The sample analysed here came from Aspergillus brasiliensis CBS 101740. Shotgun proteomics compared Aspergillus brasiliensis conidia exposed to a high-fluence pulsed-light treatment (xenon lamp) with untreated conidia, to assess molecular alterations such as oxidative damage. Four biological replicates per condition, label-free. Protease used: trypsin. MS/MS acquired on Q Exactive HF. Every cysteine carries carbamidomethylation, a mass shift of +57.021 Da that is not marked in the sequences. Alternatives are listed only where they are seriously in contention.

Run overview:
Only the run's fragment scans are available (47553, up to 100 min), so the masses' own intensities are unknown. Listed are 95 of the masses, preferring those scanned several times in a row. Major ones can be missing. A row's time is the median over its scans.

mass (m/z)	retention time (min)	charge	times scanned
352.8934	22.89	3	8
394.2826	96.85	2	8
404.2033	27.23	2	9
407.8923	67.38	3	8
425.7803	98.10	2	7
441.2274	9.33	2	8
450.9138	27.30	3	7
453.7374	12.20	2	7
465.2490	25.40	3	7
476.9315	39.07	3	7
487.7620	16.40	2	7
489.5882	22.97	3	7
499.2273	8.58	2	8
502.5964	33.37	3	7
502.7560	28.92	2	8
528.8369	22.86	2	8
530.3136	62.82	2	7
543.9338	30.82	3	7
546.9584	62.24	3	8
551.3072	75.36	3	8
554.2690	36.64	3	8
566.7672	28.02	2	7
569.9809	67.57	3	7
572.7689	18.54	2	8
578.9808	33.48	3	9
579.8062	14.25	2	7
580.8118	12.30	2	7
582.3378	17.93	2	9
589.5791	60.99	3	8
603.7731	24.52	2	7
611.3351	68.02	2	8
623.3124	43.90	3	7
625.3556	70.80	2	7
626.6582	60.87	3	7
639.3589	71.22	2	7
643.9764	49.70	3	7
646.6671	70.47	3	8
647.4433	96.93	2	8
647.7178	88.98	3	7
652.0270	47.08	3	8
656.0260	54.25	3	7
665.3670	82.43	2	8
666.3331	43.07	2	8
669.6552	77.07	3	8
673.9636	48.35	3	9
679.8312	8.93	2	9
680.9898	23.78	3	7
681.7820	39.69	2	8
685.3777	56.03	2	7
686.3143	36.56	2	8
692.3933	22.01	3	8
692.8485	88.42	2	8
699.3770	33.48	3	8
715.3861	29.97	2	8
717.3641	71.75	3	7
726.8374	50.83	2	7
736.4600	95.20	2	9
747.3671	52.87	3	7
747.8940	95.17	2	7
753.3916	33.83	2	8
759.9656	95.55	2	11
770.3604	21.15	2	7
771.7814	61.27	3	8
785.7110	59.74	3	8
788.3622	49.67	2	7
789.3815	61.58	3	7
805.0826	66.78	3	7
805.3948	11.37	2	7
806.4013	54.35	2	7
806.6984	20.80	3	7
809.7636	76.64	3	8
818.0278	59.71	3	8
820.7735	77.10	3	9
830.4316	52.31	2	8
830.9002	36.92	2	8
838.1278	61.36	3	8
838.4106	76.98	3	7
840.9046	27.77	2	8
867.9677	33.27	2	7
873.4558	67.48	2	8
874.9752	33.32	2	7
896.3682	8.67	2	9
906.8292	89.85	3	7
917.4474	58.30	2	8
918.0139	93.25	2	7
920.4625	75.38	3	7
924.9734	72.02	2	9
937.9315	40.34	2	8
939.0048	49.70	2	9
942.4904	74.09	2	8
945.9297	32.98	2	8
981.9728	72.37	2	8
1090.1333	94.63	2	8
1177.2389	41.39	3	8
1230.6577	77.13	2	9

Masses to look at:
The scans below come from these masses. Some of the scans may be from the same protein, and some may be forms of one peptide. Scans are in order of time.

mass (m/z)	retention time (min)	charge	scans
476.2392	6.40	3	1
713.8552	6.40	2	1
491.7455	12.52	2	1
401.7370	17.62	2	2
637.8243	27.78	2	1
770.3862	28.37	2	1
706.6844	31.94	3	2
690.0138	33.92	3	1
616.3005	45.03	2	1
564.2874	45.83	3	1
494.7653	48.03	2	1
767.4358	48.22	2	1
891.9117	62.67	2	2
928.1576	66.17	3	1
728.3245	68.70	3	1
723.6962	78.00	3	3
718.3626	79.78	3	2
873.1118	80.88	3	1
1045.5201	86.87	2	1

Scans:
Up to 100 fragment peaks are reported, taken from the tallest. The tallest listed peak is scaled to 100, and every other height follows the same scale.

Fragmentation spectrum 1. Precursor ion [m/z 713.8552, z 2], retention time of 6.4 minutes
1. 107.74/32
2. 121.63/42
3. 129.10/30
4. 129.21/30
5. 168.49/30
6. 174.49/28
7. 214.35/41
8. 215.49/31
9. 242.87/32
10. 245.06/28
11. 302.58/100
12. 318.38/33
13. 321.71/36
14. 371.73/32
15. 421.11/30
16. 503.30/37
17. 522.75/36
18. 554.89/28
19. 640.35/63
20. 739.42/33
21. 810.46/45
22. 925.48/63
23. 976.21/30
Peak identities: 503.30 [y4] | 640.35 [y5 +H] | 739.42 [y6 +V] | 810.46 [y7 +A] | 925.48 [y8 +D]
Suggested sequence: SGNDKDAVHTNLR (fairly high, 90%)
Source protein: Aminopeptidase (ASPBRDRAFT_45582, A0A1L9UCC8)

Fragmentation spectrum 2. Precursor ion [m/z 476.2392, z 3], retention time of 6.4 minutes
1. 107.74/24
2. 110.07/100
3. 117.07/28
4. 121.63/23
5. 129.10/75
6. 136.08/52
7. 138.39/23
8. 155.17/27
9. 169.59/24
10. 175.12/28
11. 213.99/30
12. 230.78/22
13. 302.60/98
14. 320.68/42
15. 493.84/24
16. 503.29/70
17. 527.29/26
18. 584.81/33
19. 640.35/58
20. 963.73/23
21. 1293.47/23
Peak identities: 175.12 [y1 +R] | 503.29 [y4 +TNL] | 640.35 [y5 +H] | 320.68 [y5++] | 527.29 [y9++] | 584.81 [y10++ +D] | 117.07 [a2] | 110.07 [imm(H)]
Suggested sequence: SGNDKDAVHTNLR (fairly high, 90%)
Source protein: Aminopeptidase (ASPBRDRAFT_45582, A0A1L9UCC8)

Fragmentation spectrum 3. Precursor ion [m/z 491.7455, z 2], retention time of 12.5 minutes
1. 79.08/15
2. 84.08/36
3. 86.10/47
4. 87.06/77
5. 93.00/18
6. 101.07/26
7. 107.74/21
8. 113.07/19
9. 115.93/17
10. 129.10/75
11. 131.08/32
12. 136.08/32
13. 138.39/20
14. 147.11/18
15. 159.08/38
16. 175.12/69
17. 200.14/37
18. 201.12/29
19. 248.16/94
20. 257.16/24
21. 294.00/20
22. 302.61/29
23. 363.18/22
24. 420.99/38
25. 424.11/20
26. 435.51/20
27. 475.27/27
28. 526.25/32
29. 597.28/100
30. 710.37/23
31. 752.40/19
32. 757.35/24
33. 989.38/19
Peak identities: 147.11 [y1 +K] | 248.16 [y2 +T] | 363.18 [y3 +D] | 526.25 [y4 +Y] | 597.28 [y5 +A] | 710.37 [y6 +I] | 159.08 [b2 +AS] | 129.10 [y1-H2O] | 131.08 [a2] | 84.08 [imm(K-NH3)] | 86.10 [imm(L/I)] | 87.06 [imm(N)] | 136.08 [imm(Y)]
Suggested sequence: ASNIAYDTK (high, 99%)
Source protein: Aminopeptidase (ASPBRDRAFT_45582, A0A1L9UCC8)

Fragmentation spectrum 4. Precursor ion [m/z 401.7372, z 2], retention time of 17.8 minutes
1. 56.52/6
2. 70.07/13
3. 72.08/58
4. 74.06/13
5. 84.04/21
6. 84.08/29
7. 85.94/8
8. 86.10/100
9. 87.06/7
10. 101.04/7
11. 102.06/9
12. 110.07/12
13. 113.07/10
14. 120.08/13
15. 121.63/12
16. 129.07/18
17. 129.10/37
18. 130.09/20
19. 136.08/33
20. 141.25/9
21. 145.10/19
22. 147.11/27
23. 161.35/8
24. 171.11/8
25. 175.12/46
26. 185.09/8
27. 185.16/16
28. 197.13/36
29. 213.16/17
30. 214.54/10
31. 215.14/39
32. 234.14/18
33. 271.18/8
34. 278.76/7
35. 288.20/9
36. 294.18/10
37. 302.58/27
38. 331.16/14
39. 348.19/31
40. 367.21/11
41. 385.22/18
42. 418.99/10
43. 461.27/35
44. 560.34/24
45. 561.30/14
Peak identities: 147.11 [y1 +K] | 234.14 [y2 +S] | 348.19 [y3 +N] | 461.27 [y4 +L] | 560.34 [y5 +V] | 129.10 [y1-H2O] | 130.09 [y1-NH3] | 331.16 [y3-NH3] | 102.06 [a1] | 215.14 [a2] | 185.16 [int(IV-CO)] | 213.16 [int(IV)] | 72.08 [imm(V)] | 84.04 [imm(E-H2O)] | 84.08 [imm(K-NH3)] | 86.10 [imm(L/I)] | 87.06 [imm(N)]
Suggested sequence: EIVLNSK (fairly high, 90%)
Source protein: Aminopeptidase (ASPBRDRAFT_45582, A0A1L9UCC8)

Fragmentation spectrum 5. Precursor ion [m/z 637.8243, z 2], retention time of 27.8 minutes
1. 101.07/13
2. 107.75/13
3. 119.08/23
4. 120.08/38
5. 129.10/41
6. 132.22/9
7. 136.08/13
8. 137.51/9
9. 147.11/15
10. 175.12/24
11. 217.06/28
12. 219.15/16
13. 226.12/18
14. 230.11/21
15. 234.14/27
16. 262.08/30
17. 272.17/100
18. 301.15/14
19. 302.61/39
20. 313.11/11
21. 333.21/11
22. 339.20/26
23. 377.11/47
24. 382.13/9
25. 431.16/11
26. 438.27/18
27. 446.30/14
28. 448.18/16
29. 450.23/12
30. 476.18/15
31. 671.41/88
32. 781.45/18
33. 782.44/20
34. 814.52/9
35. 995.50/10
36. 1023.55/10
Peak identities: 147.11 [y1 +K] | 234.14 [y2 +S] | 333.21 [y3 +V] | 446.30 [y4 +L] | 671.41 [y7 +PGA] | 262.08 [b2 +M[Oxidation]N] | 377.11 [b3 +D] | 476.18 [b4 +V] | 129.10 [y1-H2O] | 781.45 [y8-H2O] | 782.44 [y8-NH3] | 313.11 [b3-CH4SO] | 448.18 [a4] | 226.12 [int(PGA)] | 339.20 [int(PGAL)] | 438.27 [int(PGALV)] | 101.07 [imm(Q)]
Suggested sequence: M[Oxidation]NDVQPGALVSK (high, 99%)
Source protein: Aminopeptidase (ASPBRDRAFT_45582, A0A1L9UCC8)

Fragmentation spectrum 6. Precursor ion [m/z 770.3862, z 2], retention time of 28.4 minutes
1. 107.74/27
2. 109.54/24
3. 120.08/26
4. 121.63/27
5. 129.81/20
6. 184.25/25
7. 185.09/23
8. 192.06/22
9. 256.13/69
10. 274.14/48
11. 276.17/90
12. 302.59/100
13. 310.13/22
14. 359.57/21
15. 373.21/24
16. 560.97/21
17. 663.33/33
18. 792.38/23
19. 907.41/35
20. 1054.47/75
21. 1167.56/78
Peak identities: 276.17 [y2 +TR] | 663.33 [y6] | 792.38 [y7 +E] | 907.41 [y8 +D] | 1054.47 [y9 +F] | 1167.56 [y10 +L] | 274.14 [b3 +TTA] | 373.21 [b4 +V] | 185.09 [b2-H2O] | 256.13 [b3-H2O] | 120.08 [imm(F)]
Suggested sequence: TTAVLFDEGKSDTR (high, 99%)
Source protein: Aminopeptidase (ASPBRDRAFT_45582, A0A1L9UCC8)

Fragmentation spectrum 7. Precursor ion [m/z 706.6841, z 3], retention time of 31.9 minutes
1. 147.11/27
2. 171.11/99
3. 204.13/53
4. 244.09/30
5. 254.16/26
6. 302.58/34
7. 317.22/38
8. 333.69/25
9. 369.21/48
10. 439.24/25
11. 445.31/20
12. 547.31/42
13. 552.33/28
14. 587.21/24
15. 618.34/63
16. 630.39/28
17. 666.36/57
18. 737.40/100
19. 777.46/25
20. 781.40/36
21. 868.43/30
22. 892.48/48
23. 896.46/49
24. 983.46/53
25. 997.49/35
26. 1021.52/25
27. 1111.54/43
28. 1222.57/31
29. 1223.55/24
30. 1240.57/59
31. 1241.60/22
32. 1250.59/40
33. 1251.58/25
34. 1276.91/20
Peak identities: 147.11 [y1 +K] | 445.31 [y4 +AVK] | 630.39 [y6 +AN] | 777.46 [y7 +F] | 892.48 [y8 +D] | 1021.52 [y9 +E] | 1250.59 [y11 +DN] | 254.16 [b2 +RP] | 439.24 [b4 +GQ] | 552.33 [b5 +I] | 666.36 [b6 +N] | 333.69 [b6++] | 737.40 [b7 +A] | 369.21 [b7++] | 868.43 [b8 +M] | 983.46 [b9 +D] | 244.09 [int(NE)]
Suggested sequence: RPGQINAMDNEDFANAVKK (high, 99%)
Source protein: Isochorismatase-like domain-containing protein (ASPBRDRAFT_66469, A0A1L9UFA3)
Probable co-eluting peptide: AVENTNYATELGK (2+), giving 171.11 [b2] | 204.13 [y2] | 317.22 [y3] | 547.31 [y5] | 618.34 [y6] | 781.40 [y7]

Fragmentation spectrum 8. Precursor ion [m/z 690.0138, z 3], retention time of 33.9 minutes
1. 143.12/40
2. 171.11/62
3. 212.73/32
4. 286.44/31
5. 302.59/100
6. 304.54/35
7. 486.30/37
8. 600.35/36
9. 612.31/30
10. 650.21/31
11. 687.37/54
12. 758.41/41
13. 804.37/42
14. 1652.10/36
Peak identities: 486.30 [y4] | 600.35 [y5 +N] | 687.37 [y6 +S] | 758.41 [y7 +A] | 171.11 [b2 +VA] | 143.12 [a2]
Suggested sequence: VAIQDVHNGAASM[Oxidation]ASNPLTR (fairly high, 90%)
Source protein: Aminopeptidase (ASPBRDRAFT_45582, A0A1L9UCC8)

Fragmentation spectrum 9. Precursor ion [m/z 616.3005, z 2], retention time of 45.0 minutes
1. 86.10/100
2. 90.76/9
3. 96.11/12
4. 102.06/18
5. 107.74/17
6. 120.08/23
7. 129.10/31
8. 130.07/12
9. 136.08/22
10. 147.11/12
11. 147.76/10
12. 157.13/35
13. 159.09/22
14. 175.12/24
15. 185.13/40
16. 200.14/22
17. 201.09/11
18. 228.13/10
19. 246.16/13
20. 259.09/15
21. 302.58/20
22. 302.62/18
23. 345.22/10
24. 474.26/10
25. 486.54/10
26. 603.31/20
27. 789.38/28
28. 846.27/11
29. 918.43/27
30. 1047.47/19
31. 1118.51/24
Peak identities: 175.12 [y1 +R] | 246.16 [y2 +A] | 345.22 [y3 +V] | 474.26 [y4 +E] | 603.31 [y5 +E] | 789.38 [y6 +W] | 918.43 [y7 +E] | 1047.47 [y8 +E] | 1118.51 [y9 +A] | 185.13 [b2 +IA] | 157.13 [a2] | 201.09 [int(AE)] | 259.09 [int(EE)] | 86.10 [imm(L/I)] | 102.06 [imm(E)] | 159.09 [imm(W)]
Suggested sequence: IAEEWEEVAR (high, 99%)
Source protein: Hydroxybutyrate dehydrogenase (ASPBRDRAFT_183179, A0A1L9UB43)

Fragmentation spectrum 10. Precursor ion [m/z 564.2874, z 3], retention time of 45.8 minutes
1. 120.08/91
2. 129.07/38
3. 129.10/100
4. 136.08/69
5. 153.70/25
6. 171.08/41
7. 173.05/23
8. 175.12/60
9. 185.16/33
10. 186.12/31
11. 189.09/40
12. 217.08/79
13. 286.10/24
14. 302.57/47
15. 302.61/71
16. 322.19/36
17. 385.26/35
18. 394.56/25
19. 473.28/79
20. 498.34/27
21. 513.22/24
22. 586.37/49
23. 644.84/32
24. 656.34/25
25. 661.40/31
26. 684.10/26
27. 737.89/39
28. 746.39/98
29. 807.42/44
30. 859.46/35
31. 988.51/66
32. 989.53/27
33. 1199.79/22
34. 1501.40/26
Peak identities: 175.12 [y1 +R] | 473.28 [y5] | 586.37 [y6 +L] | 746.39 [y7 +C] | 988.51 [y9 +EI] | 644.84 [y12++ +DGK] | 737.89 [y14++ +SV] | 217.08 [b2 +TD] | 286.10 [b3-H2O] | 189.09 [a2]
Suggested sequence: TDSVDGKEICLGALGR (fairly high, 90%)
Source protein: Aminopeptidase (ASPBRDRAFT_45582, A0A1L9UCC8)

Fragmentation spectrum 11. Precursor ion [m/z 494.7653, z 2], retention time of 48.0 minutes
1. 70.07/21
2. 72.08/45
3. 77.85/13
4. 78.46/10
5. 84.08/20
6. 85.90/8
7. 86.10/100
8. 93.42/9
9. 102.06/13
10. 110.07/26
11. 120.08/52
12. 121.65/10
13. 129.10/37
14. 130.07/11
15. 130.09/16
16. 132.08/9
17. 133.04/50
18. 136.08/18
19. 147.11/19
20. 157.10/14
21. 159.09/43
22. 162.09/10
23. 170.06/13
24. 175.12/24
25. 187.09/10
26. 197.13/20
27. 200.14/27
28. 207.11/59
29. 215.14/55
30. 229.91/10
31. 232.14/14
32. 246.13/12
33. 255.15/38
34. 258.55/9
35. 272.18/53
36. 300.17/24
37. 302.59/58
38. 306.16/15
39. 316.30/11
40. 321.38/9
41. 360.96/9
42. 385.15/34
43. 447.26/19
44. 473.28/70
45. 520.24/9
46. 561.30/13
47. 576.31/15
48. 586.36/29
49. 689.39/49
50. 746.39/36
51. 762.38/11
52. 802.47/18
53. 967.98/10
Compared with scan 10, this peptide measures about 702.32 Da lighter. The peaks in common include scan 10's y1, y5, y6 and y7.
Peak identities: 175.12 [y1 +R] | 232.14 [y2 +G] | 473.28 [y5 +GAL] | 586.36 [y6 +L] | 746.39 [y7 +C] | 385.15 [b3-H2O] | 102.06 [a1] | 215.14 [a2] | 86.10 [imm(L/I)] | 133.04 [imm(C(cam))]
Suggested sequence: EICLGALGR (fairly high, 90%)
Source protein: Aminopeptidase (ASPBRDRAFT_45582, A0A1L9UCC8)

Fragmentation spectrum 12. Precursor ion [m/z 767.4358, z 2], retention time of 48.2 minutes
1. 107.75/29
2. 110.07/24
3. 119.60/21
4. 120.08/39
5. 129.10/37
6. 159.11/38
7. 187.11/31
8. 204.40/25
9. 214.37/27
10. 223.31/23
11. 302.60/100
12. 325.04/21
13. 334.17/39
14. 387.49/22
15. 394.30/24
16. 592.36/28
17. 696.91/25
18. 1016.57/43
Peak identities: 1016.57 [y10] | 187.11 [b2 +SV] | 334.17 [b3 +F] | 129.10 [y1-H2O] | 159.11 [a2] | 120.08 [imm(F)]
Suggested sequence: SVFALNESVAAGLKK (low, 60%) / none of these (low, 40%)
Source protein: Aminopeptidase (ASPBRDRAFT_45582, A0A1L9UCC8), if the peptide is right

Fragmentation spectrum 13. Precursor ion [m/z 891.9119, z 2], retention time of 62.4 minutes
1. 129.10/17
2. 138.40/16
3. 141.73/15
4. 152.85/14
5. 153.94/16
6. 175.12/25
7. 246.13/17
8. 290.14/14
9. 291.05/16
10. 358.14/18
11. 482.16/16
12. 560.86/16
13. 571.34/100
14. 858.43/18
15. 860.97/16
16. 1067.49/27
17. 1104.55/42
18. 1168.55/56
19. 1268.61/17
Peak identities: 175.12 [y1 +R] | 571.34 [y4 +PWI] | 1067.49 [y8] | 1168.55 [y9 +T] | 1104.55 [y9-CH4SO]
Suggested sequence: ASNQDVTSFM[Oxidation]DPWIR (fairly high, 90%)
Source protein: Aminopeptidase (ASPBRDRAFT_45582, A0A1L9UCC8)

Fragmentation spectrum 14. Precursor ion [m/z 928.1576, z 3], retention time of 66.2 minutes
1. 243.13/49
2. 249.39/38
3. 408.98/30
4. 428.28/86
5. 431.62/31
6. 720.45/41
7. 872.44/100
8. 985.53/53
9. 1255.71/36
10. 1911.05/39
Peak identities: 428.28 [y4] | 872.44 [y9] | 985.53 [y10 +L] | 243.13 [b2 +EI]
Suggested sequence: EIVLNSKEIEVQDAEVLGNDGTPLAK with an M+1 precursor (low, 60%) / none of these (low, 40%)
Source protein: Aminopeptidase (ASPBRDRAFT_45582, A0A1L9UCC8), if the peptide is right

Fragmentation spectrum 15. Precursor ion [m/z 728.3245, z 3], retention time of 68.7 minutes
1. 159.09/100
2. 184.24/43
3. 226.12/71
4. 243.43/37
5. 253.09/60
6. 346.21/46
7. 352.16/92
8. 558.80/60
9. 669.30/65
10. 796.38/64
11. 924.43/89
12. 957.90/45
Peak identities: 346.21 [y3 +AQK] | 796.38 [y7] | 924.43 [y8 +Q] | 253.09 [b2 +DH] | 352.16 [b3 +V] | 669.30 [b6 +PGY] | 159.09 [imm(W)]
Suggested sequence: DHVPGYWCLMQSYEAAQK (fairly high, 90%)
Source protein: Isochorismatase-like domain-containing protein (ASPBRDRAFT_66469, A0A1L9UFA3)

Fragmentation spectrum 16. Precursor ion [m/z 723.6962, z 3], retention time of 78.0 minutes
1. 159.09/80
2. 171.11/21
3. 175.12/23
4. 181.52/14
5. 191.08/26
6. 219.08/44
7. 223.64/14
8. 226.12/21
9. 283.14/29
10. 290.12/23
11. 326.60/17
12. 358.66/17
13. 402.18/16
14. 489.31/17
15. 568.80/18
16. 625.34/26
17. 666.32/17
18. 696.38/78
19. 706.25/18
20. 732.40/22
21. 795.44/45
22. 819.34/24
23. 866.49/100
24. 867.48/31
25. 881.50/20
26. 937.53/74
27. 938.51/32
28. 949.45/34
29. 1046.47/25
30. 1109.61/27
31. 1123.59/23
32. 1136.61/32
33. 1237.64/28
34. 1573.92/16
Peak identities: 175.12 [y1 +R] | 625.34 [y5] | 696.38 [y6 +A] | 795.44 [y7 +V] | 866.49 [y8 +A] | 937.53 [y9 +A] | 1123.59 [y10 +W] | 1237.64 [y11 +N] | 732.40 [y13++ +LL] | 219.08 [b2 +M[Oxidation]A] | 290.12 [b3 +A] | 706.25 [b7] | 819.34 [b8 +L] | 1046.47 [b10 +LN] | 226.12 [b3-CH4SO] | 191.08 [a2] | 171.11 [int(AV)] | 402.18 [int(CQL)] | 159.09 [imm(W)]
Suggested sequence: M[Oxidation]AAAGCQLLNWAAVAAEIHR (high, 99%)
Source protein: Isochorismatase-like domain-containing protein (ASPBRDRAFT_66469, A0A1L9UFA3)

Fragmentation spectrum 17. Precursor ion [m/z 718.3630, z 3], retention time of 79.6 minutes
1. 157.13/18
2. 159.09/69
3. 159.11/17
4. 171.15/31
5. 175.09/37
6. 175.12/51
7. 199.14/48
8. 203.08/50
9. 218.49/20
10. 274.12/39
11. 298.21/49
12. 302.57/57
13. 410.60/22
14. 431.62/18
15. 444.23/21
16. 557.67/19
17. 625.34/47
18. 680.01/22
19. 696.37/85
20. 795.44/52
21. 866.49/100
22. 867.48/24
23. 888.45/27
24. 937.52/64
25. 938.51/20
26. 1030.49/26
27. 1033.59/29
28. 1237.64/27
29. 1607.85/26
Against scan 16, the neutral mass is about 16.00 Da lighter. Recurring here: scan 16's y1, y5, y6, y7, y8, y9 and y11. Shifted by that mass: that scan's b2 to 203.08, b3 to 274.12.
Peak identities: 175.12 [y1 +R] | 625.34 [y5] | 696.37 [y6 +A] | 795.44 [y7 +V] | 866.49 [y8 +A] | 937.52 [y9 +A] | 1237.64 [y11 +NW] | 203.08 [b2 +MA] | 274.12 [b3 +A] | 175.09 [a2] | 159.09 [imm(W)]
Suggested sequence: MAAAGCQLLNWAAVAAEIHR (high, 99%)
Source protein: Isochorismatase-like domain-containing protein (ASPBRDRAFT_66469, A0A1L9UFA3)

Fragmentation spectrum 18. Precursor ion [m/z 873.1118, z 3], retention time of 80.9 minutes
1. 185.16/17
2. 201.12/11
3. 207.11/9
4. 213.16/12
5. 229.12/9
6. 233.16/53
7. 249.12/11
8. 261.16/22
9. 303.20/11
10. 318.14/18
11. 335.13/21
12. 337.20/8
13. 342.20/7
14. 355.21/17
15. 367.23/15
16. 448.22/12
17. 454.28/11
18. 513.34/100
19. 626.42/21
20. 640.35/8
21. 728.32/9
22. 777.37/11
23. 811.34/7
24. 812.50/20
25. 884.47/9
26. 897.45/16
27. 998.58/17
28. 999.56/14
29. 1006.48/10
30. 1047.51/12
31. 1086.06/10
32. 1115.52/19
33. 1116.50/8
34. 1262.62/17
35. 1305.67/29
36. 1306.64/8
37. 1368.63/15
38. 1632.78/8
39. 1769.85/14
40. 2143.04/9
Peak identities: 303.20 [y3 +GVK] | 513.34 [y5 +PL] | 626.42 [y6 +I] | 812.50 [y7 +W] | 998.58 [y8 +W] | 261.16 [b2 +FL] | 233.16 [a2] | 367.23 [int(PLGV)]
Suggested sequence: FLSTGDVKPEEDETAWWIPLGVK (fairly high, 90%)
Source protein: Aminopeptidase (ASPBRDRAFT_45582, A0A1L9UCC8)

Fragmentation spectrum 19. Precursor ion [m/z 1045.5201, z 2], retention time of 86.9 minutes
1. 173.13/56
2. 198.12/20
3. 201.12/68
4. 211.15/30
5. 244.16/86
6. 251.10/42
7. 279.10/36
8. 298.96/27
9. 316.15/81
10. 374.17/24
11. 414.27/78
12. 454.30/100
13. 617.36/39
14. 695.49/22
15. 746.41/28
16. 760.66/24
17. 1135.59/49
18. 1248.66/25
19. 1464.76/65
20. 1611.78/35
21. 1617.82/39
Peak identities: 244.16 [y2 +PK] | 454.30 [y4 +PL] | 617.36 [y5 +Y] | 746.41 [y6 +E] | 1464.76 [y12] | 201.12 [b2 +TV] | 316.15 [b3 +D] | 173.13 [a2] | 211.15 [int(PL)] | 251.10 [int(DY-CO)] | 279.10 [int(DY)]
Suggested sequence: TVDYFSEIFEIEYPLPK (high, 99%)
Source protein: Aminopeptidase (ASPBRDRAFT_45582, A0A1L9UCC8)

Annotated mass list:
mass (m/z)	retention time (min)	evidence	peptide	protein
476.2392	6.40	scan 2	SGNDKDAVHTNLR	Aminopeptidase (A0A1L9UCC8)
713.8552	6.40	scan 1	SGNDKDAVHTNLR	Aminopeptidase (A0A1L9UCC8)
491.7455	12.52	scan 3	ASNIAYDTK	Aminopeptidase (A0A1L9UCC8)
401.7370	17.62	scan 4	EIVLNSK	Aminopeptidase (A0A1L9UCC8)
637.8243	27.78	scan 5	M[Oxidation]NDVQPGALVSK	Aminopeptidase (A0A1L9UCC8)
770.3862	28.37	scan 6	TTAVLFDEGKSDTR	Aminopeptidase (A0A1L9UCC8)
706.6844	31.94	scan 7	RPGQINAMDNEDFANAVKK	Isochorismatase-like domain-containing protein (A0A1L9UFA3)
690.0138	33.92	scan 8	VAIQDVHNGAASM[Oxidation]ASNPLTR	Aminopeptidase (A0A1L9UCC8)
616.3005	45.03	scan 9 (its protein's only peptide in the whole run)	IAEEWEEVAR	Hydroxybutyrate dehydrogenase (A0A1L9UB43) (rests on one peptide)
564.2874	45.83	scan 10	TDSVDGKEICLGALGR	Aminopeptidase (A0A1L9UCC8)
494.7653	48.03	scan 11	EICLGALGR	Aminopeptidase (A0A1L9UCC8)
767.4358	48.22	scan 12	SVFALNESVAAGLKK (uncertain)	Aminopeptidase (A0A1L9UCC8), if the peptide is right
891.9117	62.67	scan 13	ASNQDVTSFM[Oxidation]DPWIR	Aminopeptidase (A0A1L9UCC8)
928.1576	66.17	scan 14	EIVLNSKEIEVQDAEVLGNDGTPLAK with an M+1 precursor (uncertain)	Aminopeptidase (A0A1L9UCC8), if the peptide is right
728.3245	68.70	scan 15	DHVPGYWCLMQSYEAAQK	Isochorismatase-like domain-containing protein (A0A1L9UFA3)
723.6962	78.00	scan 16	M[Oxidation]AAAGCQLLNWAAVAAEIHR	Isochorismatase-like domain-containing protein (A0A1L9UFA3)
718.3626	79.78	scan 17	MAAAGCQLLNWAAVAAEIHR	Isochorismatase-like domain-containing protein (A0A1L9UFA3)
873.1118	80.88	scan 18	FLSTGDVKPEEDETAWWIPLGVK	Aminopeptidase (A0A1L9UCC8)
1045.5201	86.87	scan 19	TVDYFSEIFEIEYPLPK	Aminopeptidase (A0A1L9UCC8)

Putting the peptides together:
- Scans 1, 2, 3, 4, 5, 6, 8, 10, 11, 13, 18 and 19: 11 peptides of Aminopeptidase (ASPBRDRAFT_45582, A0A1L9UCC8). These scans cover residues 144-150, 170-178, 354-370, 394-407, 551-565, 588-610, 615-626, 793-805, 831-846 and 865-884 of its 976 residues. Scans 12 and 14 may belong here too.
- Scans 7, 15, 16 and 17: 3 peptides of Isochorismatase-like domain-containing protein (ASPBRDRAFT_66469, A0A1L9UFA3). These scans cover residues 84-102, 155-174 and 189-206 of its 209 residues.